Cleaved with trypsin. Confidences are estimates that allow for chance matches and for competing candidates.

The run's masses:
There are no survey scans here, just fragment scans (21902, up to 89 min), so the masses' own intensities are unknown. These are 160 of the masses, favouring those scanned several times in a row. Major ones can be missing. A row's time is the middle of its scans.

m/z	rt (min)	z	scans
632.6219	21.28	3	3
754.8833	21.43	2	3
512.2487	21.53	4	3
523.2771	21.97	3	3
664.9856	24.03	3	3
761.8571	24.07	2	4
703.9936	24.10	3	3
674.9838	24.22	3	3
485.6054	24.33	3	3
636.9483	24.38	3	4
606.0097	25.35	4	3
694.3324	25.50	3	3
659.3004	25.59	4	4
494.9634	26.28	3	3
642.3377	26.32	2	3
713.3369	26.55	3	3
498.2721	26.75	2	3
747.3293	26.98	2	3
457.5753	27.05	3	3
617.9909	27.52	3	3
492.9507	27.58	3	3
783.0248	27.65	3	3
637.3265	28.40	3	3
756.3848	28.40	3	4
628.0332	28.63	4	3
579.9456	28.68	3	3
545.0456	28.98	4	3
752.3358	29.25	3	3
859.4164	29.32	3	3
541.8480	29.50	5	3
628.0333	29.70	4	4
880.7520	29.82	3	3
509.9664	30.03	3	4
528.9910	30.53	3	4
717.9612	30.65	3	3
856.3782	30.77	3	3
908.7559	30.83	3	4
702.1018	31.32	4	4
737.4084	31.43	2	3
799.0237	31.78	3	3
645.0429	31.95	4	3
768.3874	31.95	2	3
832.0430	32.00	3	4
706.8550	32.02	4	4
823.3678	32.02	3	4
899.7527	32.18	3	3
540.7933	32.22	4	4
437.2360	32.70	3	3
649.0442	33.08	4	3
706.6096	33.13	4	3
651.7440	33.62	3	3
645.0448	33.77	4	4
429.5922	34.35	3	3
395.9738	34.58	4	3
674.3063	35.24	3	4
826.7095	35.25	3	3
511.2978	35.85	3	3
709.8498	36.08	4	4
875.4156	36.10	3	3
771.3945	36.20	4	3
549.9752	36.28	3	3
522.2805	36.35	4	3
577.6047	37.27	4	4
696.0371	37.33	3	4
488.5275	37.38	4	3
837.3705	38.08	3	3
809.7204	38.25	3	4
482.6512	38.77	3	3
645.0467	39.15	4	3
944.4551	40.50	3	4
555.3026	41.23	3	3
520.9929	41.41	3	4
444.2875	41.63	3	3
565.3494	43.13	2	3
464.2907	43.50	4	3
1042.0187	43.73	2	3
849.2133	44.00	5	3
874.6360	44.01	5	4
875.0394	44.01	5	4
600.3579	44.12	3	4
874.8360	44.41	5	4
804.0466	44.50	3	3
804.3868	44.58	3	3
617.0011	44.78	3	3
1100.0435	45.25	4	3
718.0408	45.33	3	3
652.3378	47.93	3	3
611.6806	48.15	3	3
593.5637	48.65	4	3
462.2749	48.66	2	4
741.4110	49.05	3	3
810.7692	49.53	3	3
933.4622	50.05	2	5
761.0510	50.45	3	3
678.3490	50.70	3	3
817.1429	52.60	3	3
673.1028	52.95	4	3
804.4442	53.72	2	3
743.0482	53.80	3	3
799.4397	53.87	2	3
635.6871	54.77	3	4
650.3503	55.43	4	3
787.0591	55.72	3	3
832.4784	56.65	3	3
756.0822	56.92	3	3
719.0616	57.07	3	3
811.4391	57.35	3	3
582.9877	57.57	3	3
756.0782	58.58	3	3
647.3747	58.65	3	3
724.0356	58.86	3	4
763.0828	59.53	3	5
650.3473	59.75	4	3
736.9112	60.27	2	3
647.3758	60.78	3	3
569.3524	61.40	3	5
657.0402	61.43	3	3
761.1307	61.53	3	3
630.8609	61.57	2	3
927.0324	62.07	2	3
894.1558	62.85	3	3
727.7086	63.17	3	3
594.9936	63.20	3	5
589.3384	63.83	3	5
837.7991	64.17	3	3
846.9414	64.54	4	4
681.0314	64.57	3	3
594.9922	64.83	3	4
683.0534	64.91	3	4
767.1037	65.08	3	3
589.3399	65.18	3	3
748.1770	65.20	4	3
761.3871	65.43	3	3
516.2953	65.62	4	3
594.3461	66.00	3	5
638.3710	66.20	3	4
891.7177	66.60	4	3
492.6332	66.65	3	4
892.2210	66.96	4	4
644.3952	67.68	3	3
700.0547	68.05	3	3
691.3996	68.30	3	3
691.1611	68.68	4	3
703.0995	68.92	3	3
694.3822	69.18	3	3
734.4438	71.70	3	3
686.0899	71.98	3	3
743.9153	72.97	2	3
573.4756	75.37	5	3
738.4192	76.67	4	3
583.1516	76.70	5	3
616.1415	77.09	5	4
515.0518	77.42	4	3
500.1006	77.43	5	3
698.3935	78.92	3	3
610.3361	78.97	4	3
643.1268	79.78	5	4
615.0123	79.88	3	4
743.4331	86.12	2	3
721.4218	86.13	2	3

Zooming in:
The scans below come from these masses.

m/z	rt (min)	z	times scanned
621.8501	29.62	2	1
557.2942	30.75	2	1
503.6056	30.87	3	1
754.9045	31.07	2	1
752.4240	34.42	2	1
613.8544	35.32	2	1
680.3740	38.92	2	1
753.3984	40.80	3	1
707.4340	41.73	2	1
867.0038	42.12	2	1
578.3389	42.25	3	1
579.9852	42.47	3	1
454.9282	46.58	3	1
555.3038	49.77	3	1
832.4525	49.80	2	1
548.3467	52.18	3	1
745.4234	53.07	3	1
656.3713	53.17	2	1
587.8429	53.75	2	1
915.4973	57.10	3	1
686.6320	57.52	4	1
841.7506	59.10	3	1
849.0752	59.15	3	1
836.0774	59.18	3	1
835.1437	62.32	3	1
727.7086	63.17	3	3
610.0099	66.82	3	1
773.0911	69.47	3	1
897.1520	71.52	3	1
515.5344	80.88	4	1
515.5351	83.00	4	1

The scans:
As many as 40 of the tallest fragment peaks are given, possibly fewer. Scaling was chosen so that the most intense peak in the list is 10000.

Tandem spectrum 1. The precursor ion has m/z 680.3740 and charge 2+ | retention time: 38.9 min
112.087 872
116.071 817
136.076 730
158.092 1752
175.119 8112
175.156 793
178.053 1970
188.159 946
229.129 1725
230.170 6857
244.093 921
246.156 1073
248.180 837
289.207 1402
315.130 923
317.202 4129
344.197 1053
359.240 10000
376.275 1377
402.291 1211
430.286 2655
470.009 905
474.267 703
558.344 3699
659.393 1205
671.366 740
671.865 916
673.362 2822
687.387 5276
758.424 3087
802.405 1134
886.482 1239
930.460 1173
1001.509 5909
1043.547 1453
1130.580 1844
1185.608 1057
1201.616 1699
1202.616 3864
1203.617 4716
Annotation:
| m/z | ion |
|---|---|
| 175.119 | y1+ |
| 246.156 | y2+ |
| 359.240 | y3+ |
| 474.267 | y4+ |
| 673.362 | y6+ |
| 802.405 | y7+ |
| 930.460 | y8+ |
| 1043.547 | y9+ |
| 317.202 | b1+ |
| 430.286 | b2+ |
| 558.344 | b3+ |
| 687.387 | b4+ |
| 758.424 | b5+ |
| 886.482 | b6+ |
| 1001.509 | b7+ |
| 158.092 | y1-NH3+ |
| 229.129 | y2-NH3+ |
| 289.207 | a1+ |
| 402.291 | a2+ |
| 659.393 | a4+ |
| 671.366 | precursor-H2O++ |
| 671.865 | precursor-NH3++ |
| 244.093 | int QD |
| 315.130 | int AQD |
| 112.087 | immonium R-NH3 |
| 230.170 | tag ion |
Ranked matches:
#1 [TMT6plex]-SLQEAQDIAR (prob. 99%)

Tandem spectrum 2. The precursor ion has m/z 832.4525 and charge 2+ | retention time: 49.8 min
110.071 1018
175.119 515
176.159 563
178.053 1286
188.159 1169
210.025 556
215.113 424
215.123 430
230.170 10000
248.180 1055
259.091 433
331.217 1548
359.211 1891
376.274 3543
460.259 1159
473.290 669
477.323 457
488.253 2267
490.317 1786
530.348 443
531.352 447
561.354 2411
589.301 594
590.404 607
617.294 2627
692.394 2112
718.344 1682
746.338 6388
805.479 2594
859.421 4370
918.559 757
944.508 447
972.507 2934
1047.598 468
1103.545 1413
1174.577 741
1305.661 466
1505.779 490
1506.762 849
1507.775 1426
Annotation:
| m/z | ion |
|---|---|
| 376.274 | y1+ |
| 490.317 | y2+ |
| 561.354 | y3+ |
| 692.394 | y4+ |
| 805.479 | y5+ |
| 918.559 | y6+ |
| 1047.598 | y7+ |
| 359.211 | b1+ |
| 488.253 | b2+ |
| 617.294 | b3+ |
| 746.338 | b4+ |
| 859.421 | b5+ |
| 972.507 | b6+ |
| 1103.545 | b7+ |
| 1174.577 | b8+ |
| 473.290 | y2-NH3+ |
| 331.217 | a1+ |
| 460.259 | a2+ |
| 589.301 | a3+ |
| 718.344 | a4+ |
| 944.508 | a6+ |
| 259.091 | int EE |
| 230.170 | tag ion |
Ranked matches:
#1 [TMT6plex]-EEEEILMANK[TMT6plex] (prob. 99%)

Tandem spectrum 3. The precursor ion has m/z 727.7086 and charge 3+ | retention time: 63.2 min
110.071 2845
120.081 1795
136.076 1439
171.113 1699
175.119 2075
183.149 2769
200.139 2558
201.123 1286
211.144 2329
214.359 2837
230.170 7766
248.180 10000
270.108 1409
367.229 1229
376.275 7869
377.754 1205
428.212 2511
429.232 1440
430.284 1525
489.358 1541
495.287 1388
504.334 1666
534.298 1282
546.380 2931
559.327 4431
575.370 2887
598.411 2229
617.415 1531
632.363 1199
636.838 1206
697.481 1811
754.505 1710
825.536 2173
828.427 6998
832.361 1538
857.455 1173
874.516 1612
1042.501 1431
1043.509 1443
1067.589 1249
Annotation:
| m/z | ion |
|---|---|
| 175.119 | y1+ |
| 832.361 | y6+ |
| 1042.501 | y8+ |
| 430.284 | b2+ |
| 559.327 | b3+ |
| 828.427 | b6+ |
| 136.076 | immonium Y |
| 230.170 | tag ion |
| 1043.509 | y8+ 13C |
Ranked matches:
#1 [TMT6plex]-SIEPGDIPTPLMAEYYR (prob. 90%)

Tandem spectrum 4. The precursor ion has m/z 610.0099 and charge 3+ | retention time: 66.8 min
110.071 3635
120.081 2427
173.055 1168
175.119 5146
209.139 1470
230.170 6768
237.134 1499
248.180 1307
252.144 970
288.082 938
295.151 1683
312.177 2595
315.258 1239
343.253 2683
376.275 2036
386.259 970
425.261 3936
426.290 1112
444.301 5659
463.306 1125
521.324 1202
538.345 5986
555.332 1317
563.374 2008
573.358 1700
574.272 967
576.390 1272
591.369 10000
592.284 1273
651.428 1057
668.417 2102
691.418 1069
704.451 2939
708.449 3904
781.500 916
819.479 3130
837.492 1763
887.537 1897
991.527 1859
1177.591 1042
Annotation:
| m/z | ion |
|---|---|
| 175.119 | y1+ |
| 312.177 | y2+ |
| 425.261 | y3+ |
| 538.345 | y4+ |
| 651.428 | y5+ |
| 708.449 | y6+ |
| 837.492 | y7+ |
| 343.253 | b1+ |
| 444.301 | b2+ |
| 591.369 | b3+ |
| 704.451 | b4+ |
| 819.479 | b5+ |
| 991.527 | b7+ |
| 1177.591 | b9+ |
| 295.151 | y2-NH3+ |
| 691.418 | y6-NH3+ |
| 426.290 | b2-H2O+ |
| 573.358 | b3-H2O+ |
| 315.258 | a1+ |
| 563.374 | a3+ |
| 173.055 | int DG |
| 288.082 | int DGD |
| 110.071 | immonium H |
| 120.081 | immonium F |
| 230.170 | tag ion |
Ranked matches:
#1 [TMT6plex]-ITFIDGDEGILLHR (prob. 99%)

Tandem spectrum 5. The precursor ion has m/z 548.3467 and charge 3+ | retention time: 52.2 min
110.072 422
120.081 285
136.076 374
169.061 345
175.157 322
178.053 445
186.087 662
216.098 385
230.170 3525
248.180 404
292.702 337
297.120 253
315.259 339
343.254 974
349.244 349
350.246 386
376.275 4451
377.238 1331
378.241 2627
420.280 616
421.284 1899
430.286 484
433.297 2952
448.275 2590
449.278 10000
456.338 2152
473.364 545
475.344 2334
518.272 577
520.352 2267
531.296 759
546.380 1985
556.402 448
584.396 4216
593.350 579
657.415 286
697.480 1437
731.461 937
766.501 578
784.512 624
Annotation:
| m/z | ion |
|---|---|
| 376.275 | y1+ |
| 475.344 | y2+ |
| 546.380 | y3+ |
| 731.461 | y5+ |
| 343.254 | b1+ |
| 456.338 | b2+ |
| 584.396 | b3+ |
| 697.480 | b4+ |
| 784.512 | b5+ |
| 657.415 | y4-NH3+ |
| 766.501 | b5-H2O+ |
| 315.259 | a1+ |
| 556.402 | a3+ |
| 230.170 | tag ion |
Ranked matches:
#1 [TMT6plex]-LLQLSQGQAVK[TMT6plex] (prob. 99%)

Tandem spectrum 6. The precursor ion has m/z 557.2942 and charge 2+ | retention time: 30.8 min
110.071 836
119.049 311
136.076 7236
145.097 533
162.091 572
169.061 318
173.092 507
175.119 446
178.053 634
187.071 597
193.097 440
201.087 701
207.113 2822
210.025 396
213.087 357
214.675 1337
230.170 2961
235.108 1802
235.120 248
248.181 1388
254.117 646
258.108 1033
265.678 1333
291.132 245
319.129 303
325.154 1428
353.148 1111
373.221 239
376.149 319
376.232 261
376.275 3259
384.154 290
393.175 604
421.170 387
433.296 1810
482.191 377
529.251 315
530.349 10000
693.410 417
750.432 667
Annotation:
| m/z | ion |
|---|---|
| 376.275 | y1+ |
| 433.296 | y2+ |
| 530.349 | y3+ |
| 693.410 | y4+ |
| 750.432 | y5+ |
| 235.108 | b2+ |
| 421.170 | b4+ |
| 207.113 | a2+ |
| 393.175 | a4+ |
| 169.061 | int EG-H2O |
| 173.092 | int AE-CO |
| 187.071 | int EG |
| 201.087 | int AE |
| 258.108 | int AEG |
| 136.076 | immonium Y |
| 230.170 | tag ion |
Ranked matches:
#1 YAEGYPGK[TMT6plex] (prob. 99%)

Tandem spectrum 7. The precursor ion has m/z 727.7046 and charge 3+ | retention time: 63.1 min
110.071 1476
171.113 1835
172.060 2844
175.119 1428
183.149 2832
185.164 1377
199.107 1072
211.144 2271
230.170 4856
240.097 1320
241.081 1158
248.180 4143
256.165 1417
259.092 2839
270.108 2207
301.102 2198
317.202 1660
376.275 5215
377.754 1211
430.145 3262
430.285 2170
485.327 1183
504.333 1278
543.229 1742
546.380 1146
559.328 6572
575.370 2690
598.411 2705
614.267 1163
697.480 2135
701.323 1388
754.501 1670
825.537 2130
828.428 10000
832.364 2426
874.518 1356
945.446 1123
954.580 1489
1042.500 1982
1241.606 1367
The same precursor as scan 3 and at about the same time. Recurring here: that scan's b2+, b3+, b6+, y1+, y6+ and y8+.
Annotation:
| m/z | ion |
|---|---|
| 175.119 | y1+ |
| 701.323 | y5+ |
| 832.364 | y6+ |
| 945.446 | y7+ |
| 1042.500 | y8+ |
| 317.202 | b1+ |
| 430.285 | b2+ |
| 559.328 | b3+ |
| 828.428 | b6+ |
| 270.108 | int PGD |
| 230.170 | tag ion |
Ranked matches:
#1 [TMT6plex]-SIEPGDIPTPLMAEYYR (prob. 99%)

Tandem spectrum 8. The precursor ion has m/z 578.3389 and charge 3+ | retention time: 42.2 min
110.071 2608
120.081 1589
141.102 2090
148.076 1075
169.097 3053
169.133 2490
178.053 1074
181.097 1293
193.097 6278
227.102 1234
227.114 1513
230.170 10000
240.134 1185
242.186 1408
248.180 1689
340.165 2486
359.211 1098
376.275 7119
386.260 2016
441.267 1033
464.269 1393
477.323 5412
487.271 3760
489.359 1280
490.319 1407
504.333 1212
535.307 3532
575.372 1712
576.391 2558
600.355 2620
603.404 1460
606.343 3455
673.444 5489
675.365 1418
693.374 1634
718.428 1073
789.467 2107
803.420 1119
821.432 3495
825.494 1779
Annotation:
| m/z | ion |
|---|---|
| 376.275 | y1+ |
| 477.323 | y2+ |
| 576.391 | y3+ |
| 673.444 | y4+ |
| 464.269 | b2+ |
| 535.307 | b3+ |
| 606.343 | b4+ |
| 693.374 | b5+ |
| 821.432 | b6+ |
| 675.365 | b5-H2O+ |
| 803.420 | b6-H2O+ |
| 240.134 | int PAA |
| 120.081 | immonium F |
| 230.170 | tag ion |
Ranked matches:
#1 [TMT6plex]-FSAASQPAAPVTK[TMT6plex] (prob. 99%)

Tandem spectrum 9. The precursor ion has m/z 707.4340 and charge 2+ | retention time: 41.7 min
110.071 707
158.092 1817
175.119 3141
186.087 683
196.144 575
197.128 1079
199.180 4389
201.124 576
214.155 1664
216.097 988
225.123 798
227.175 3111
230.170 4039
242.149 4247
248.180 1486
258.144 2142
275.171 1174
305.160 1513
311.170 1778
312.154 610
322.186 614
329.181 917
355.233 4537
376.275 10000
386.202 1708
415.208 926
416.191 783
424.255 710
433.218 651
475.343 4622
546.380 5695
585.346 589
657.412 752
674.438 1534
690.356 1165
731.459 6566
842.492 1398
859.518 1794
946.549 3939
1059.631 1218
Compared with scan 5, the neutral mass is about 229.16 Da lighter. Recurring here: scan 5's y1+, y2+, y3+ and y5+. Moved by the same mass: that scan's b2+ to 227.175, b3+ to 355.233.
Annotation:
| m/z | ion |
|---|---|
| 376.275 | y1+ |
| 475.343 | y2+ |
| 546.380 | y3+ |
| 674.438 | y4+ |
| 731.459 | y5+ |
| 859.518 | y6+ |
| 946.549 | y7+ |
| 1059.631 | y8+ |
| 227.175 | b2+ |
| 355.233 | b3+ |
| 657.412 | y4-NH3+ |
| 842.492 | y6-NH3+ |
| 585.346 | y9-H2O++ |
| 199.180 | a2+ |
| 158.092 | int QG-CO |
| 186.087 | int QG |
| 201.124 | int LS |
| 214.155 | int LQ-CO |
| 216.097 | int SQ |
| 242.149 | int LQ |
| 311.170 | int QLS-H2O |
| 329.181 | int QLS |
| 386.202 | int LSQG |
| 230.170 | tag ion |
Ranked matches:
#1 LLQLSQGQAVK[TMT6plex] (prob. 99%)

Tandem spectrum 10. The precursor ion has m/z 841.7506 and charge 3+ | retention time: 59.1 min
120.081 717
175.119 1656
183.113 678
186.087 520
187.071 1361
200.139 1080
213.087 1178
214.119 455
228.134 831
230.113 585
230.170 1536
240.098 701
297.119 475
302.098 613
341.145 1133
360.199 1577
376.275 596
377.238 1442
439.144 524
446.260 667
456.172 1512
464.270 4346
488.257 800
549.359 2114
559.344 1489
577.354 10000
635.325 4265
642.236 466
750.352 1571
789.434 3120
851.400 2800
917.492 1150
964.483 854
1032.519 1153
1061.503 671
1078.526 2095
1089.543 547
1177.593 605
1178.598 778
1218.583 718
Annotation:
| m/z | ion |
|---|---|
| 175.119 | y1+ |
| 360.199 | y3+ |
| 488.257 | y4+ |
| 635.325 | y5+ |
| 750.352 | y6+ |
| 851.400 | y7+ |
| 964.483 | y8+ |
| 1078.526 | y9+ |
| 1177.593 | y10+ |
| 377.238 | b1+ |
| 464.270 | b2+ |
| 577.354 | b3+ |
| 789.434 | b5+ |
| 917.492 | b6+ |
| 1032.519 | b7+ |
| 1089.543 | b8+ |
| 1218.583 | b9+ |
| 1061.503 | y9-NH3+ |
| 446.260 | b2-H2O+ |
| 559.344 | b3-H2O+ |
| 549.359 | a3+ |
| 186.087 | int QG |
| 187.071 | int GE |
| 200.139 | int QV-CO |
| 213.087 | int PD |
| 214.119 | int VN |
| 228.134 | int QV |
| 302.098 | int DGE |
| 341.145 | int PDQ |
| 456.172 | int PDQD |
| 642.236 | int PDQDGE |
| 120.081 | immonium F |
| 230.170 | tag ion |
| 1178.598 | y10+ 13C |
Ranked matches:
#1 [TMT6plex]-FSLPDQDGEQVNLTDFQGQR (prob. 99%)

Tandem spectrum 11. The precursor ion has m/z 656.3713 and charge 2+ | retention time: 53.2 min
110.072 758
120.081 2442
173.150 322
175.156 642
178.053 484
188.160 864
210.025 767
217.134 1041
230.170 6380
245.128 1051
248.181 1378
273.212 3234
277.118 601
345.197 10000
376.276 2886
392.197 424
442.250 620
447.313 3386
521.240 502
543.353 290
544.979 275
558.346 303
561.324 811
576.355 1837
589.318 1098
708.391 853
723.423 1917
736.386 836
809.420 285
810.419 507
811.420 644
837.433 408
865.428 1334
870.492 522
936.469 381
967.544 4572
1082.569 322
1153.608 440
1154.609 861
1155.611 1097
Annotation:
| m/z | ion |
|---|---|
| 376.276 | y1+ |
| 447.313 | y2+ |
| 576.355 | y3+ |
| 723.423 | y4+ |
| 870.492 | y5+ |
| 967.544 | y6+ |
| 345.197 | b1+ |
| 442.250 | b2+ |
| 589.318 | b3+ |
| 736.386 | b4+ |
| 865.428 | b5+ |
| 936.469 | b6+ |
| 558.346 | y3-H2O+ |
| 561.324 | a3+ |
| 708.391 | a4+ |
| 837.433 | a5+ |
| 217.134 | int PF-CO |
| 245.128 | int PF |
| 277.118 | int FE |
| 392.197 | int PFF |
| 521.240 | int PFFE |
| 120.081 | immonium F |
| 230.170 | tag ion |
Ranked matches:
#1 [TMT6plex]-DPFFEAK[TMT6plex] (prob. 99%)

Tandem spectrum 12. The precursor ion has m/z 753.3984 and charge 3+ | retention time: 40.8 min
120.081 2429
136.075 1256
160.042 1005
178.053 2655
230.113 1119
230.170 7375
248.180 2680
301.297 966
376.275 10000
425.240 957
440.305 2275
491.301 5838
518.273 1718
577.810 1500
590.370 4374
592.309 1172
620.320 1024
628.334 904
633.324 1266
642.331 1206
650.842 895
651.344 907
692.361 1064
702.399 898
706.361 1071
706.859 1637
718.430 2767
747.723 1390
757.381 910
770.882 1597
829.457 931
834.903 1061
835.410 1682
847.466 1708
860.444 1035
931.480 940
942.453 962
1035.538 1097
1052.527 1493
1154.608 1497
Annotation:
| m/z | ion |
|---|---|
| 376.275 | y1+ |
| 491.301 | y2+ |
| 590.370 | y3+ |
| 718.430 | y4+ |
| 847.466 | y5+ |
| 1035.538 | b7+ |
| 518.273 | b7++ |
| 642.331 | b9++ |
| 706.361 | b10++ |
| 770.882 | b11++ |
| 834.903 | b12++ |
| 829.457 | y5-H2O+ |
| 860.444 | b5-NH3+ |
| 931.480 | b6-NH3+ |
| 633.324 | b9-H2O++ |
| 747.723 | precursor-NH3+++ |
| 230.113 | int TQ |
| 120.081 | immonium F |
| 136.075 | immonium Y |
| 230.170 | tag ion |
| 706.859 | b10++ 13C |
| 835.410 | b12++ 13C |
Ranked matches:
#1 [TMT6plex]-AQREYASFTQEQVDK[TMT6plex] (prob. 99%)

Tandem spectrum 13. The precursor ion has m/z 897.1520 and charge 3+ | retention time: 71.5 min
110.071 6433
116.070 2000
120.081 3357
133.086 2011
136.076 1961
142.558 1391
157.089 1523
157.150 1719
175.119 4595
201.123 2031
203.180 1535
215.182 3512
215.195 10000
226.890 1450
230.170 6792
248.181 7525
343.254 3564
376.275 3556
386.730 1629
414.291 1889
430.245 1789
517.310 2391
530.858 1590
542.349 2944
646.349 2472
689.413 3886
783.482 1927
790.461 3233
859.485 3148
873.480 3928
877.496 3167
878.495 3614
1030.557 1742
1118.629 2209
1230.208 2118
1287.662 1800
Annotation:
| m/z | ion |
|---|---|
| 175.119 | y1+ |
| 517.310 | y4+ |
| 646.349 | y5+ |
| 873.480 | y7+ |
| 343.254 | b1+ |
| 414.291 | b2+ |
| 542.349 | b3+ |
| 689.413 | b4+ |
| 790.461 | b5+ |
| 877.496 | b6+ |
| 1118.629 | b8+ |
| 859.485 | b6-H2O+ |
| 1287.662 | b10-NH3+ |
| 120.081 | immonium F |
| 230.170 | tag ion |
Ranked matches:
#1 [TMT6plex]-LAQFTSLQADLENGVNLEQTIR (prob. 99%)

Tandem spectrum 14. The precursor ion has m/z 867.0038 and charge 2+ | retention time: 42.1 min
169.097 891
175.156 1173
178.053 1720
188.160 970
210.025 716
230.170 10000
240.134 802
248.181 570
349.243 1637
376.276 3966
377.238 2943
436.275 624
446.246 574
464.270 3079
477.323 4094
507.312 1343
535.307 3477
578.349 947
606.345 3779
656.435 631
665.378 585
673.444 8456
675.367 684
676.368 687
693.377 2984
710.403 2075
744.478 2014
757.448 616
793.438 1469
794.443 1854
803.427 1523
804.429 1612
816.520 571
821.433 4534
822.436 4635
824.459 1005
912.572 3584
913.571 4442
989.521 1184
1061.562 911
Same neutral mass as scan 8, at another charge and at about the same time. Recurring here: that scan's b2+, b3+, b4+, b5+, b6+, y1+, y2+ and y4+.
Annotation:
| m/z | ion |
|---|---|
| 376.276 | y1+ |
| 477.323 | y2+ |
| 673.444 | y4+ |
| 744.478 | y5+ |
| 912.572 | y7+ |
| 377.238 | b1+ |
| 464.270 | b2+ |
| 535.307 | b3+ |
| 606.345 | b4+ |
| 693.377 | b5+ |
| 821.433 | b6+ |
| 989.521 | b8+ |
| 675.367 | b5-H2O+ |
| 803.427 | b6-H2O+ |
| 349.243 | a1+ |
| 436.275 | a2+ |
| 507.312 | a3+ |
| 578.349 | a4+ |
| 665.378 | a5+ |
| 793.438 | a6+ |
| 169.097 | int PA |
| 240.134 | int PAA |
| 230.170 | tag ion |
| 822.436 | b6+ 13C |
Ranked matches:
#1 [TMT6plex]-FSAASQPAAPVTK[TMT6plex] (prob. 99%)

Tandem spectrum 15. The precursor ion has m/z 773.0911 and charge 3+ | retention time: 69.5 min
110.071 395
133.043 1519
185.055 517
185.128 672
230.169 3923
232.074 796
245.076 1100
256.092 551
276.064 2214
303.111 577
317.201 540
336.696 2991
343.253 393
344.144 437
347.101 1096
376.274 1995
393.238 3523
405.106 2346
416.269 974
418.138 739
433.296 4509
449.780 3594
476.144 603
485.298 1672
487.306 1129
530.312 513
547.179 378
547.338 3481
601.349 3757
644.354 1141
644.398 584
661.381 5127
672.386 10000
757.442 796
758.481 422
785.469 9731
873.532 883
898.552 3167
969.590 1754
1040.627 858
Annotation:
| m/z | ion |
|---|---|
| 376.274 | y1+ |
| 433.296 | y2+ |
| 547.338 | y3+ |
| 661.381 | y4+ |
| 873.532 | y6+ |
| 317.201 | b1+ |
| 416.269 | b2+ |
| 487.306 | b3+ |
| 601.349 | b4+ |
| 672.386 | b5+ |
| 785.469 | b6+ |
| 898.552 | b7+ |
| 969.590 | b8+ |
| 1040.627 | b9+ |
| 530.312 | y3-NH3+ |
| 644.354 | y4-NH3+ |
| 757.442 | y5-NH3+ |
| 185.128 | int AI |
| 232.074 | int AC[Carbamidomethyl] |
| 245.076 | int DE |
| 276.064 | int C[Carbamidomethyl]D |
| 303.111 | int AAC[Carbamidomethyl] |
| 344.144 | int DEV |
| 347.101 | int AC[Carbamidomethyl]D |
| 405.106 | int C[Carbamidomethyl]DE |
| 418.138 | int AAC[Carbamidomethyl]D |
| 476.144 | int AC[Carbamidomethyl]DE |
| 133.043 | immonium C(cam) |
| 230.169 | tag ion |
Ranked matches:
#1 [TMT6plex]-SVANAIIAAC[Carbamidomethyl]DEVLNNGK[TMT6plex] (prob. 99%)

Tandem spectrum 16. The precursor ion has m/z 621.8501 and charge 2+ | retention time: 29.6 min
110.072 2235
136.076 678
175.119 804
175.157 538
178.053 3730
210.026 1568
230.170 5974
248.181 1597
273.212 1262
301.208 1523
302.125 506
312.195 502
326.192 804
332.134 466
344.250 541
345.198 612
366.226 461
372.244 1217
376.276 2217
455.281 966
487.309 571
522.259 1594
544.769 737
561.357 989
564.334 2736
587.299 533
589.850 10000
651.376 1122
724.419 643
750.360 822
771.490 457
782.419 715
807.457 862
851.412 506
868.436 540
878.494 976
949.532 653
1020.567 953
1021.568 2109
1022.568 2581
Annotation:
| m/z | ion |
|---|---|
| 376.276 | y1+ |
| 561.357 | y3+ |
| 724.419 | y4+ |
| 301.208 | b1+ |
| 372.244 | b2+ |
| 487.309 | y2-NH3+ |
| 807.457 | y5-CH4SO+ |
| 878.494 | y6-CH4SO+ |
| 455.281 | b3-CH4SO+ |
| 273.212 | a1+ |
| 344.250 | a2+ |
| 589.850 | precursor-CH4SO++ |
| 136.076 | immonium Y |
| 230.170 | tag ion |
Ranked matches:
#1 [TMT6plex]-AAM[Oxidation]YGQK[TMT6plex] (prob. 99%)

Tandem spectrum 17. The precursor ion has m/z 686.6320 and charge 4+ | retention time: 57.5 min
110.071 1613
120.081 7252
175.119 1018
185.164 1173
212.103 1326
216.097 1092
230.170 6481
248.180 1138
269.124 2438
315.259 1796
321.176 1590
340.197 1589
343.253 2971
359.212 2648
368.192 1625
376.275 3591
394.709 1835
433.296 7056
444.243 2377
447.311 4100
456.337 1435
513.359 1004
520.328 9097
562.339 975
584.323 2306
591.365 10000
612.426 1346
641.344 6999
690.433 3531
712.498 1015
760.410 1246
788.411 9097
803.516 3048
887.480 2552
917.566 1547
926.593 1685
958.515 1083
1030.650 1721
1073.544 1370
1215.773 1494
Annotation:
| m/z | ion |
|---|---|
| 376.275 | y1+ |
| 433.296 | y2+ |
| 520.328 | y3+ |
| 591.365 | y4+ |
| 690.433 | y5+ |
| 803.516 | y6+ |
| 359.212 | b1+ |
| 584.323 | b3+ |
| 641.344 | b4+ |
| 788.411 | b5+ |
| 887.480 | b6+ |
| 958.515 | b7+ |
| 1073.544 | b8+ |
| 212.103 | int PN |
| 216.097 | int NT |
| 269.124 | int PNG |
| 368.192 | int PNGV |
| 120.081 | immonium F |
| 230.170 | tag ion |
Ranked matches:
#1 [TMT6plex]-EPQGFVADATINTPNGVLVASGK[TMT6plex] (prob. 99%)

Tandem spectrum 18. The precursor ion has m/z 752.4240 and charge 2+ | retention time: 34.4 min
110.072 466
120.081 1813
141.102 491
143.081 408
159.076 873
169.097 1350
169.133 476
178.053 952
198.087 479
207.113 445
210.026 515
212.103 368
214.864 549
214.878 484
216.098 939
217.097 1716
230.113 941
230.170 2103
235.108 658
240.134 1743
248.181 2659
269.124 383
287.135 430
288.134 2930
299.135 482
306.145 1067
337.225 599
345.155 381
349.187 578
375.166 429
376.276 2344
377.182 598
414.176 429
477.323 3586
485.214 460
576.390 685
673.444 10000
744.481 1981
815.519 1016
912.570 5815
Against scan 14, the neutral mass is about 229.16 Da lighter. Shared peaks include that scan's y1+, y2+, y4+, y5+ and y7+. Shifted by that mass: that scan's b2+ to 235.108, b3+ to 306.145, b4+ to 377.182.
Annotation:
| m/z | ion |
|---|---|
| 376.276 | y1+ |
| 477.323 | y2+ |
| 576.390 | y3+ |
| 673.444 | y4+ |
| 744.481 | y5+ |
| 815.519 | y6+ |
| 912.570 | y7+ |
| 235.108 | b2+ |
| 306.145 | b3+ |
| 377.182 | b4+ |
| 217.097 | b2-H2O+ |
| 288.134 | b3-H2O+ |
| 207.113 | a2+ |
| 349.187 | a4+ |
| 141.102 | int PA-CO |
| 143.081 | int AA |
| 159.076 | int SA |
| 169.097 | int PA |
| 198.087 | int SQ-H2O |
| 212.103 | int SAA-H2O |
| 216.098 | int SQ |
| 230.113 | int SAA |
| 240.134 | int PAA |
| 269.124 | int ASQ-H2O |
| 287.135 | int ASQ |
| 120.081 | immonium F |
| 230.170 | tag ion |
Ranked matches:
#1 FSAASQPAAPVTK[TMT6plex] (prob. 99%)

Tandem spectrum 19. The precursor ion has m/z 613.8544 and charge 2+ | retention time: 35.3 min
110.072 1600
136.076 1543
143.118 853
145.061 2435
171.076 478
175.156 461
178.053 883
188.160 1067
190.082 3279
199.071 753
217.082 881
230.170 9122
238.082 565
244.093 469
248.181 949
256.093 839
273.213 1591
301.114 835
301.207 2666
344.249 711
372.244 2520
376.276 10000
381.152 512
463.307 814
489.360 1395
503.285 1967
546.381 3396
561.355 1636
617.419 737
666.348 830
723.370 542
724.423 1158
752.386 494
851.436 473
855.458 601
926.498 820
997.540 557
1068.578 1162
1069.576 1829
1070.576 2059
Against scan 16, this peptide measures about 15.99 Da lighter. The peaks in common include scan 16's b1+, b2+, y1+, y3+ and y4+.
Annotation:
| m/z | ion |
|---|---|
| 376.276 | y1+ |
| 561.355 | y3+ |
| 724.423 | y4+ |
| 855.458 | y5+ |
| 926.498 | y6+ |
| 301.207 | b1+ |
| 372.244 | b2+ |
| 503.285 | b3+ |
| 666.348 | b4+ |
| 723.370 | b5+ |
| 851.436 | b6+ |
| 273.213 | a1+ |
| 344.249 | a2+ |
| 136.076 | immonium Y |
| 230.170 | tag ion |
Ranked matches:
#1 [TMT6plex]-AAMYGQK[TMT6plex] (prob. 99%)

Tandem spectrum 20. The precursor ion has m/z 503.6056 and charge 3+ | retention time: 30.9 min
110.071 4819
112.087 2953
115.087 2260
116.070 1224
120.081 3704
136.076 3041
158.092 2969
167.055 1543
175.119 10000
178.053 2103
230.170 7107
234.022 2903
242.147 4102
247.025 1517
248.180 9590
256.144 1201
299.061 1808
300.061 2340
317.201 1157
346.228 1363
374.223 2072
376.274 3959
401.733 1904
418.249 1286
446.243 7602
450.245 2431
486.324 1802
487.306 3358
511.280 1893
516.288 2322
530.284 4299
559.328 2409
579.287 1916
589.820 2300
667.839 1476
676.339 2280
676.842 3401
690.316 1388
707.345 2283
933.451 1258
Annotation:
| m/z | ion |
|---|---|
| 175.119 | y1+ |
| 450.245 | y3+ |
| 579.287 | y4+ |
| 707.345 | y5+ |
| 317.201 | b1+ |
| 446.243 | b2+ |
| 559.328 | b3+ |
| 401.733 | b5++ |
| 530.284 | b7++ |
| 158.092 | y1-NH3+ |
| 690.316 | y5-NH3+ |
| 933.451 | y7-NH3+ |
| 418.249 | a2+ |
| 112.087 | immonium R-NH3 |
| 120.081 | immonium F |
| 230.170 | tag ion |
Ranked matches:
#1 [TMT6plex]-SEISRQEFQR (prob. 99%)

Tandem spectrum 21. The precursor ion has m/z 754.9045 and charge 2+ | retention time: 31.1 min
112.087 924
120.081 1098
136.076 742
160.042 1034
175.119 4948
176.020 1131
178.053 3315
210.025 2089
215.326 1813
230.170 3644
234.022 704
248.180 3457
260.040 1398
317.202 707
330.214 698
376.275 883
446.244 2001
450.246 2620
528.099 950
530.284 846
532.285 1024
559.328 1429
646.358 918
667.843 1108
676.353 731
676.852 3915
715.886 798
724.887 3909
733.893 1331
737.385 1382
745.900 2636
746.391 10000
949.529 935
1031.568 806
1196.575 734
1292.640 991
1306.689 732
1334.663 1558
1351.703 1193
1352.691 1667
The same neutral mass as scan 20, at another charge and at about the same time. Shared peaks include scan 20's b1+, b2+, b3+, b7++, y1+ and y3+.
Annotation:
| m/z | ion |
|---|---|
| 175.119 | y1+ |
| 450.246 | y3+ |
| 532.285 | y8++ |
| 317.202 | b1+ |
| 446.244 | b2+ |
| 559.328 | b3+ |
| 646.358 | b4+ |
| 530.284 | b7++ |
| 667.843 | b9++ |
| 745.900 | precursor-H2O++ |
| 746.391 | precursor-NH3++ |
| 112.087 | immonium R-NH3 |
| 120.081 | immonium F |
| 230.170 | tag ion |
Ranked matches:
#1 [TMT6plex]-SEISRQEFQR (prob. 98%)

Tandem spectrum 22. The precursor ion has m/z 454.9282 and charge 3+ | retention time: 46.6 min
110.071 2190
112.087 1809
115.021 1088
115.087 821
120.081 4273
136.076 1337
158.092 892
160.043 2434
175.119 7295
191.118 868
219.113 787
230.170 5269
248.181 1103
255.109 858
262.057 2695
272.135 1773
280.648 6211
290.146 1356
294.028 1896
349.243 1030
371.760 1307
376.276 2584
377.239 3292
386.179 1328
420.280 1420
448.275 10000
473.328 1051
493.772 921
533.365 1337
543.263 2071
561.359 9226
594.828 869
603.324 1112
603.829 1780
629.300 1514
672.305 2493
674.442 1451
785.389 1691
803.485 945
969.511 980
Annotation:
| m/z | ion |
|---|---|
| 175.119 | y1+ |
| 290.146 | y2+ |
| 280.648 | y4++ |
| 493.772 | y8++ |
| 377.239 | b1+ |
| 448.275 | b2+ |
| 561.359 | b3+ |
| 674.442 | b4+ |
| 803.485 | b5+ |
| 594.828 | b8++ |
| 158.092 | y1-NH3+ |
| 272.135 | y2-H2O+ |
| 543.263 | y4-NH3+ |
| 672.305 | y5-NH3+ |
| 785.389 | y6-NH3+ |
| 969.511 | y8-NH3+ |
| 349.243 | a1+ |
| 420.280 | a2+ |
| 533.365 | a3+ |
| 386.179 | int NRD |
| 112.087 | immonium R-NH3 |
| 120.081 | immonium F |
| 230.170 | tag ion |
Ranked matches:
#1 [TMT6plex]-FALIENRDR (prob. 99%)

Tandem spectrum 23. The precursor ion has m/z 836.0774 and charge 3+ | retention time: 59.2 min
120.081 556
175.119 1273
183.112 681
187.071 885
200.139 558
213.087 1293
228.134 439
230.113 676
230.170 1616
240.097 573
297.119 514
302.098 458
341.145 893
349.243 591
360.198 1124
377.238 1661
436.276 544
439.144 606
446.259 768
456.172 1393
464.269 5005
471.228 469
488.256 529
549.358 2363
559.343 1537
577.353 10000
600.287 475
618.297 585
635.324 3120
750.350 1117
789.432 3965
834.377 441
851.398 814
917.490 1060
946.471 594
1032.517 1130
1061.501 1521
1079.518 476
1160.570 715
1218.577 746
Annotation:
| m/z | ion |
|---|---|
| 175.119 | y1+ |
| 360.198 | y3+ |
| 488.256 | y4+ |
| 635.324 | y5+ |
| 750.350 | y6+ |
| 851.398 | y7+ |
| 1061.501 | y9+ |
| 1160.570 | y10+ |
| 377.238 | b1+ |
| 464.269 | b2+ |
| 577.353 | b3+ |
| 789.432 | b5+ |
| 917.490 | b6+ |
| 1032.517 | b7+ |
| 1218.577 | b9+ |
| 471.228 | y4-NH3+ |
| 618.297 | y5-NH3+ |
| 834.377 | y7-NH3+ |
| 946.471 | y8-H2O+ |
| 446.259 | b2-H2O+ |
| 559.343 | b3-H2O+ |
| 349.243 | a1+ |
| 436.276 | a2+ |
| 549.358 | a3+ |
| 187.071 | int GE |
| 200.139 | int QV-CO |
| 213.087 | int PD |
| 228.134 | int QV |
| 302.098 | int DGE |
| 341.145 | int PDQ |
| 456.172 | int PDQD |
| 120.081 | immonium F |
| 230.170 | tag ion |
Ranked matches:
#1 [TMT6plex]-FSLPDQDGEQVN[Ammonia-loss]LTDFQGQR (prob. 40%)
#2 none of these (prob. 60%)

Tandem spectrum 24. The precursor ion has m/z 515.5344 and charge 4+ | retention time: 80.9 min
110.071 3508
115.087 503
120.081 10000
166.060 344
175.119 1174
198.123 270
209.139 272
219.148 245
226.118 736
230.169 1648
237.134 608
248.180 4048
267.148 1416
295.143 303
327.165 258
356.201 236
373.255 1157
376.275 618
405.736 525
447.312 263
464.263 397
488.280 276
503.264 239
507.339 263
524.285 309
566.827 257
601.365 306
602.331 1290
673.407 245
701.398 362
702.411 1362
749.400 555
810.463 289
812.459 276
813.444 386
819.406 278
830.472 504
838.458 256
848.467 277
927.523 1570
Annotation:
| m/z | ion |
|---|---|
| 175.119 | y1+ |
| 373.255 | y3+ |
| 488.280 | y4+ |
| 601.365 | y5+ |
| 702.411 | y6+ |
| 830.472 | y7+ |
| 927.523 | y8+ |
| 464.263 | y8++ |
| 812.459 | y7-H2O+ |
| 813.444 | y7-NH3+ |
| 524.285 | y9-NH3++ |
| 198.123 | int PQ-CO |
| 209.139 | int VH-CO |
| 226.118 | int PQ |
| 237.134 | int VH |
| 327.165 | int PQT |
| 110.071 | immonium H |
| 120.081 | immonium F |
| 230.169 | tag ion |
Ranked matches:
#1 [TMT6plex]-FFVASDVHPQTLDVVR (prob. 90%)

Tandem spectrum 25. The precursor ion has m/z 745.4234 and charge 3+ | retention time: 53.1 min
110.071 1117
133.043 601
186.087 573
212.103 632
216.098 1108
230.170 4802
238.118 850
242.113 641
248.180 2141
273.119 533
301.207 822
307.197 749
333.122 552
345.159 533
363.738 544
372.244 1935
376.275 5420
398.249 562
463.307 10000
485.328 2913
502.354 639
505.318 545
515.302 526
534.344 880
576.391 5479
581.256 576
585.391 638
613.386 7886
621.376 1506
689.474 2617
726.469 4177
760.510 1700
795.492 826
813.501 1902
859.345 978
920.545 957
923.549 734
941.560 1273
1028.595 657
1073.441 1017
Annotation:
| m/z | ion |
|---|---|
| 376.275 | y1+ |
| 463.307 | y2+ |
| 576.391 | y3+ |
| 689.474 | y4+ |
| 760.510 | y5+ |
| 920.545 | y6+ |
| 301.207 | b1+ |
| 372.244 | b2+ |
| 485.328 | b3+ |
| 613.386 | b4+ |
| 726.469 | b5+ |
| 813.501 | b6+ |
| 941.560 | b7+ |
| 1028.595 | b8+ |
| 795.492 | b6-H2O+ |
| 923.549 | b7-H2O+ |
| 585.391 | a4+ |
| 186.087 | int GQ |
| 216.098 | int SQ |
| 273.119 | int QSG |
| 333.122 | int TC[Carbamidomethyl]A |
| 345.159 | int C[Carbamidomethyl]AL |
| 133.043 | immonium C(cam) |
| 230.170 | tag ion |
Ranked matches:
#1 [TMT6plex]-AALQISQSGQTC[Carbamidomethyl]ALLSK[TMT6plex] (prob. 99%)

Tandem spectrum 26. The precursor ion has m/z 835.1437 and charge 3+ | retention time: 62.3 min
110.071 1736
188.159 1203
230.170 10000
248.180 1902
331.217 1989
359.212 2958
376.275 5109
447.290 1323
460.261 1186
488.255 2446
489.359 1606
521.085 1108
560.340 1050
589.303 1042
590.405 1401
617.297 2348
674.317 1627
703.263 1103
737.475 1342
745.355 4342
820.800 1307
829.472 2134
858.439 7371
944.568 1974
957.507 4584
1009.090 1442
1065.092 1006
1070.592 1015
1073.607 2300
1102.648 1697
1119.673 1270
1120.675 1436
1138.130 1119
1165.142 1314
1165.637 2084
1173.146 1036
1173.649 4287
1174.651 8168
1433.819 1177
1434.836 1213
Annotation:
| m/z | ion |
|---|---|
| 376.275 | y1+ |
| 489.359 | y2+ |
| 590.405 | y3+ |
| 737.475 | y4+ |
| 447.290 | y5++ |
| 1119.673 | y7+ |
| 560.340 | y7++ |
| 1433.819 | y10+ |
| 359.212 | b1+ |
| 488.255 | b2+ |
| 617.297 | b3+ |
| 674.317 | b4+ |
| 745.355 | b5+ |
| 858.439 | b6+ |
| 957.507 | b7+ |
| 1070.592 | b8+ |
| 1102.648 | y7-NH3+ |
| 331.217 | a1+ |
| 460.261 | a2+ |
| 589.303 | a3+ |
| 829.472 | precursor-NH3+++ |
| 230.170 | tag ion |
| 1120.675 | y7+ 13C |
Ranked matches:
#1 [TMT6plex]-EEEGALVISNLPERFTLK[TMT6plex] (prob. 99%)

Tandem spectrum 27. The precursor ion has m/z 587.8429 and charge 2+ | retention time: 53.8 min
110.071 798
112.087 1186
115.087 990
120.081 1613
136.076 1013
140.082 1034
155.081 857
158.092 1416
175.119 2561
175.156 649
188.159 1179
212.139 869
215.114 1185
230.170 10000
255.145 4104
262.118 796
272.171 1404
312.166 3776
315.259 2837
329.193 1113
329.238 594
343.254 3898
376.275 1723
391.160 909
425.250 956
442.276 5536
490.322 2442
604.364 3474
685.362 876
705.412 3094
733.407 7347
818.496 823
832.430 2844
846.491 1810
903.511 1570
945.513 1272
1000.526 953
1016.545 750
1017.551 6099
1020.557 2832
Annotation:
| m/z | ion |
|---|---|
| 175.119 | y1+ |
| 272.171 | y2+ |
| 329.193 | y3+ |
| 442.276 | y4+ |
| 685.362 | y6+ |
| 832.430 | y7+ |
| 343.254 | b1+ |
| 490.322 | b2+ |
| 604.364 | b3+ |
| 733.407 | b4+ |
| 846.491 | b5+ |
| 903.511 | b6+ |
| 158.092 | y1-NH3+ |
| 255.145 | y2-NH3+ |
| 312.166 | y3-NH3+ |
| 425.250 | y4-NH3+ |
| 315.259 | a1+ |
| 705.412 | a4+ |
| 818.496 | a5+ |
| 155.081 | int GP |
| 262.118 | int FN |
| 391.160 | int FNE |
| 112.087 | immonium R-NH3 |
| 120.081 | immonium F |
| 230.170 | tag ion |
Ranked matches:
#1 [TMT6plex]-LFNELGPR (prob. 99%)

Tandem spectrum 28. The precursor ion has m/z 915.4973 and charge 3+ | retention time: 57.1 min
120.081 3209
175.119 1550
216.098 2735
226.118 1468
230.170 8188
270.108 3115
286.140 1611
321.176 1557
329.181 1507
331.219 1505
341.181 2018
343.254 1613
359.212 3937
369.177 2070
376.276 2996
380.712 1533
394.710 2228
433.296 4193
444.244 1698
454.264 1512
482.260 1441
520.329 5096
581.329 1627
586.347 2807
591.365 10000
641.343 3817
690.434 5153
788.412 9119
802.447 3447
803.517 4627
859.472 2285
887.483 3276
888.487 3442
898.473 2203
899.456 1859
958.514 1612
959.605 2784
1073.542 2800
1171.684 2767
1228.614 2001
Compared with scan 17, the neutral mass is about 0.97 Da heavier. Shared peaks include that scan's b7+, b8+, y1+, y2+, y3+, y4+, y5+ and y6+.
Annotation:
| m/z | ion |
|---|---|
| 376.276 | y1+ |
| 433.296 | y2+ |
| 520.329 | y3+ |
| 591.365 | y4+ |
| 690.434 | y5+ |
| 803.517 | y6+ |
| 959.605 | y8+ |
| 1171.684 | y10+ |
| 586.347 | y10++ |
| 359.212 | b1+ |
| 641.343 | b4+ |
| 788.412 | b5+ |
| 887.483 | b6+ |
| 958.514 | b7+ |
| 1073.542 | b8+ |
| 1228.614 | b10-NH3+ |
| 331.219 | a1+ |
| 216.098 | int NT |
| 226.118 | int PQ |
| 270.108 | int PN[Deamidated]G |
| 286.140 | int VAD |
| 329.181 | int TIN |
| 369.177 | int PN[Deamidated]GV |
| 482.260 | int PN[Deamidated]GVL |
| 581.329 | int PN[Deamidated]GVLV |
| 120.081 | immonium F |
| 230.170 | tag ion |
| 888.487 | b6+ 13C |
Ranked matches:
#1 [TMT6plex]-EPQGFVADATINTPN[Deamidated]GVLVASGK[TMT6plex] (prob. 90%)

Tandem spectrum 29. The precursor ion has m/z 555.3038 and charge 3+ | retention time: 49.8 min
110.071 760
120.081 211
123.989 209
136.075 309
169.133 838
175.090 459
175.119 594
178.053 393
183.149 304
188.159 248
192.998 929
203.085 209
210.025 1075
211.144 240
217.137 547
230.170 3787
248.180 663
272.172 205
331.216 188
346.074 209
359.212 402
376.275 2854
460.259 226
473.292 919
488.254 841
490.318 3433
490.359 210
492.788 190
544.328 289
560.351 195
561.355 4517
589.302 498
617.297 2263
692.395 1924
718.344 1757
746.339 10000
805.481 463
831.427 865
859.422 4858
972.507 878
Same neutral mass as scan 2, in a different charge state and at about the same time. Shared peaks include that scan's b4+, b5+, b6+, y1+, y2+, y3+, y4+ and y5+.
Annotation:
| m/z | ion |
|---|---|
| 376.275 | y1+ |
| 490.318 | y2+ |
| 561.355 | y3+ |
| 692.395 | y4+ |
| 805.481 | y5+ |
| 359.212 | b1+ |
| 488.254 | b2+ |
| 617.297 | b3+ |
| 746.339 | b4+ |
| 859.422 | b5+ |
| 972.507 | b6+ |
| 473.292 | y2-NH3+ |
| 544.328 | y3-NH3+ |
| 331.216 | a1+ |
| 460.259 | a2+ |
| 589.302 | a3+ |
| 718.344 | a4+ |
| 831.427 | a5+ |
| 175.090 | int MA-CO |
| 203.085 | int MA |
| 230.170 | tag ion |
Ranked matches:
#1 [TMT6plex]-EEEEILMANK[TMT6plex] (prob. 99%)

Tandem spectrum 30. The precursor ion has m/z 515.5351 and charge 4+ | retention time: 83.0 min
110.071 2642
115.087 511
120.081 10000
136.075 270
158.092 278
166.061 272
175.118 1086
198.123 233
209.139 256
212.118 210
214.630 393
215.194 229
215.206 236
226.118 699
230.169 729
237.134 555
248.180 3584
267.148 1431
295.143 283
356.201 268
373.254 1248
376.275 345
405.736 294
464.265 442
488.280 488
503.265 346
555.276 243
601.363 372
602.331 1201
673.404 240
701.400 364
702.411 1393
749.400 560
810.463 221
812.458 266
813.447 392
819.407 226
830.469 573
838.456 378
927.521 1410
The same precursor as scan 24, but 2 min later. Recurring here: that scan's y1+, y3+, y4+, y5+, y6+, y7+, y8+ and y8++.
Annotation:
| m/z | ion |
|---|---|
| 175.118 | y1+ |
| 373.254 | y3+ |
| 488.280 | y4+ |
| 601.363 | y5+ |
| 702.411 | y6+ |
| 830.469 | y7+ |
| 927.521 | y8+ |
| 464.265 | y8++ |
| 158.092 | y1-NH3+ |
| 812.458 | y7-H2O+ |
| 813.447 | y7-NH3+ |
| 198.123 | int PQ-CO |
| 209.139 | int VH-CO |
| 226.118 | int PQ |
| 237.134 | int VH |
| 555.276 | int PQTLD |
| 110.071 | immonium H |
| 120.081 | immonium F |
| 230.169 | tag ion |
Ranked matches:
#1 [TMT6plex]-FFVASDVHPQTLDVVR (prob. 90%)

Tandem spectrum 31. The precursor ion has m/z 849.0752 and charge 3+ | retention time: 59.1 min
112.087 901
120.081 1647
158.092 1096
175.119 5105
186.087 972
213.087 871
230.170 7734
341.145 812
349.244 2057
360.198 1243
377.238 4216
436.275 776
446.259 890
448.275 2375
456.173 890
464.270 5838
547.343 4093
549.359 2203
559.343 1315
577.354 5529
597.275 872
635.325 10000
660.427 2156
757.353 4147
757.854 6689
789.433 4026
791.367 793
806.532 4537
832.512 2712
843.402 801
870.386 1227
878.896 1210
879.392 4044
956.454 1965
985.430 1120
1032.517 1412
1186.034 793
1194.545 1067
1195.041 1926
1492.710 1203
Annotation:
| m/z | ion |
|---|---|
| 175.119 | y1+ |
| 360.198 | y3+ |
| 635.325 | y5+ |
| 757.353 | y13++ |
| 878.896 | y15++ |
| 377.238 | b1+ |
| 464.270 | b2+ |
| 577.354 | b3+ |
| 789.433 | b5+ |
| 1032.517 | b7+ |
| 158.092 | y1-NH3+ |
| 870.386 | y15-NH3++ |
| 446.259 | b2-H2O+ |
| 559.343 | b3-H2O+ |
| 349.244 | a1+ |
| 436.275 | a2+ |
| 549.359 | a3+ |
| 843.402 | precursor-NH3+++ |
| 186.087 | int QG |
| 213.087 | int PD |
| 341.145 | int PDQ |
| 456.173 | int PDQD |
| 112.087 | immonium R-NH3 |
| 120.081 | immonium F |
| 230.170 | tag ion |
| 757.854 | y13++ 13C |
Ranked matches:
#1 [TMT6plex]-FSLPDQDGEQVNLTDFQGQR, carrying a sodium ion in place of a proton (+21.982 Da) at an undetermined site (prob. 40%)
#2 none of these (prob. 60%)

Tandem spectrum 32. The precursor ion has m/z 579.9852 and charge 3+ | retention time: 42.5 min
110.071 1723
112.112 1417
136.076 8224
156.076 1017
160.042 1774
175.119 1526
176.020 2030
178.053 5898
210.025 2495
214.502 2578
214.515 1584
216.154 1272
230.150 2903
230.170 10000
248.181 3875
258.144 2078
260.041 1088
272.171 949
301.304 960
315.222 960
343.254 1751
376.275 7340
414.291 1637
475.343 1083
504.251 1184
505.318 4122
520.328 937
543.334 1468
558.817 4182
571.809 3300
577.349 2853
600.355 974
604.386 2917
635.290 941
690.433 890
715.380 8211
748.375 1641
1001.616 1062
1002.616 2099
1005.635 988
Annotation:
| m/z | ion |
|---|---|
| 376.275 | y1+ |
| 505.318 | y2+ |
| 604.386 | y3+ |
| 343.254 | b1+ |
| 414.291 | b2+ |
| 543.334 | b3+ |
| 600.355 | b4+ |
| 715.380 | b5+ |
| 136.076 | immonium Y |
| 230.170 | tag ion |
Ranked matches:
#1 [TMT6plex]-LAEGDYQQVEK[TMT6plex] (prob. 99%)

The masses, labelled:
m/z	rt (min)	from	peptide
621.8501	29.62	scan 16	[TMT6plex]-AAM[Oxidation]YGQK[TMT6plex]
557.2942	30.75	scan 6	YAEGYPGK[TMT6plex]
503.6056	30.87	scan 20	[TMT6plex]-SEISRQEFQR
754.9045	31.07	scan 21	[TMT6plex]-SEISRQEFQR
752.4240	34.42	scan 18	FSAASQPAAPVTK[TMT6plex]
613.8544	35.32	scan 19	[TMT6plex]-AAMYGQK[TMT6plex]
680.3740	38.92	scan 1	[TMT6plex]-SLQEAQDIAR
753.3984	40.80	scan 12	[TMT6plex]-AQREYASFTQEQVDK[TMT6plex]
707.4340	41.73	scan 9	LLQLSQGQAVK[TMT6plex]
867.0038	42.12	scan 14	[TMT6plex]-FSAASQPAAPVTK[TMT6plex]
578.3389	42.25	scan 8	[TMT6plex]-FSAASQPAAPVTK[TMT6plex]
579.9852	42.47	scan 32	[TMT6plex]-LAEGDYQQVEK[TMT6plex]
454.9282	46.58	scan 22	[TMT6plex]-FALIENRDR
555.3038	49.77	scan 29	[TMT6plex]-EEEEILMANK[TMT6plex]
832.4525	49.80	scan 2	[TMT6plex]-EEEEILMANK[TMT6plex]
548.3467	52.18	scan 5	[TMT6plex]-LLQLSQGQAVK[TMT6plex]
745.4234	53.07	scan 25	[TMT6plex]-AALQISQSGQTC[Carbamidomethyl]ALLSK[TMT6plex]
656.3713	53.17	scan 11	[TMT6plex]-DPFFEAK[TMT6plex]
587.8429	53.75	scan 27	[TMT6plex]-LFNELGPR
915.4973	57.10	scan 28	[TMT6plex]-EPQGFVADATINTPN[Deamidated]GVLVASGK[TMT6plex]
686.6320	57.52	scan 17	[TMT6plex]-EPQGFVADATINTPNGVLVASGK[TMT6plex]
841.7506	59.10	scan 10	[TMT6plex]-FSLPDQDGEQVNLTDFQGQR
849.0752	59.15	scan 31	[TMT6plex]-FSLPDQDGEQVNLTDFQGQR with a sodium ion in place of a proton (+21.982 Da) (unlocalised) (only a guess)
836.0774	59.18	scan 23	[TMT6plex]-FSLPDQDGEQVN[Ammonia-loss]LTDFQGQR (only a guess)
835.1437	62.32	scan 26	[TMT6plex]-EEEGALVISNLPERFTLK[TMT6plex]
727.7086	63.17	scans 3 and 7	[TMT6plex]-SIEPGDIPTPLMAEYYR
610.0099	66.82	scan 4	[TMT6plex]-ITFIDGDEGILLHR
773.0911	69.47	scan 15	[TMT6plex]-SVANAIIAAC[Carbamidomethyl]DEVLNNGK[TMT6plex]
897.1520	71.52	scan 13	[TMT6plex]-LAQFTSLQADLENGVNLEQTIR
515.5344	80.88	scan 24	[TMT6plex]-FFVASDVHPQTLDVVR
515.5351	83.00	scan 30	[TMT6plex]-FFVASDVHPQTLDVVR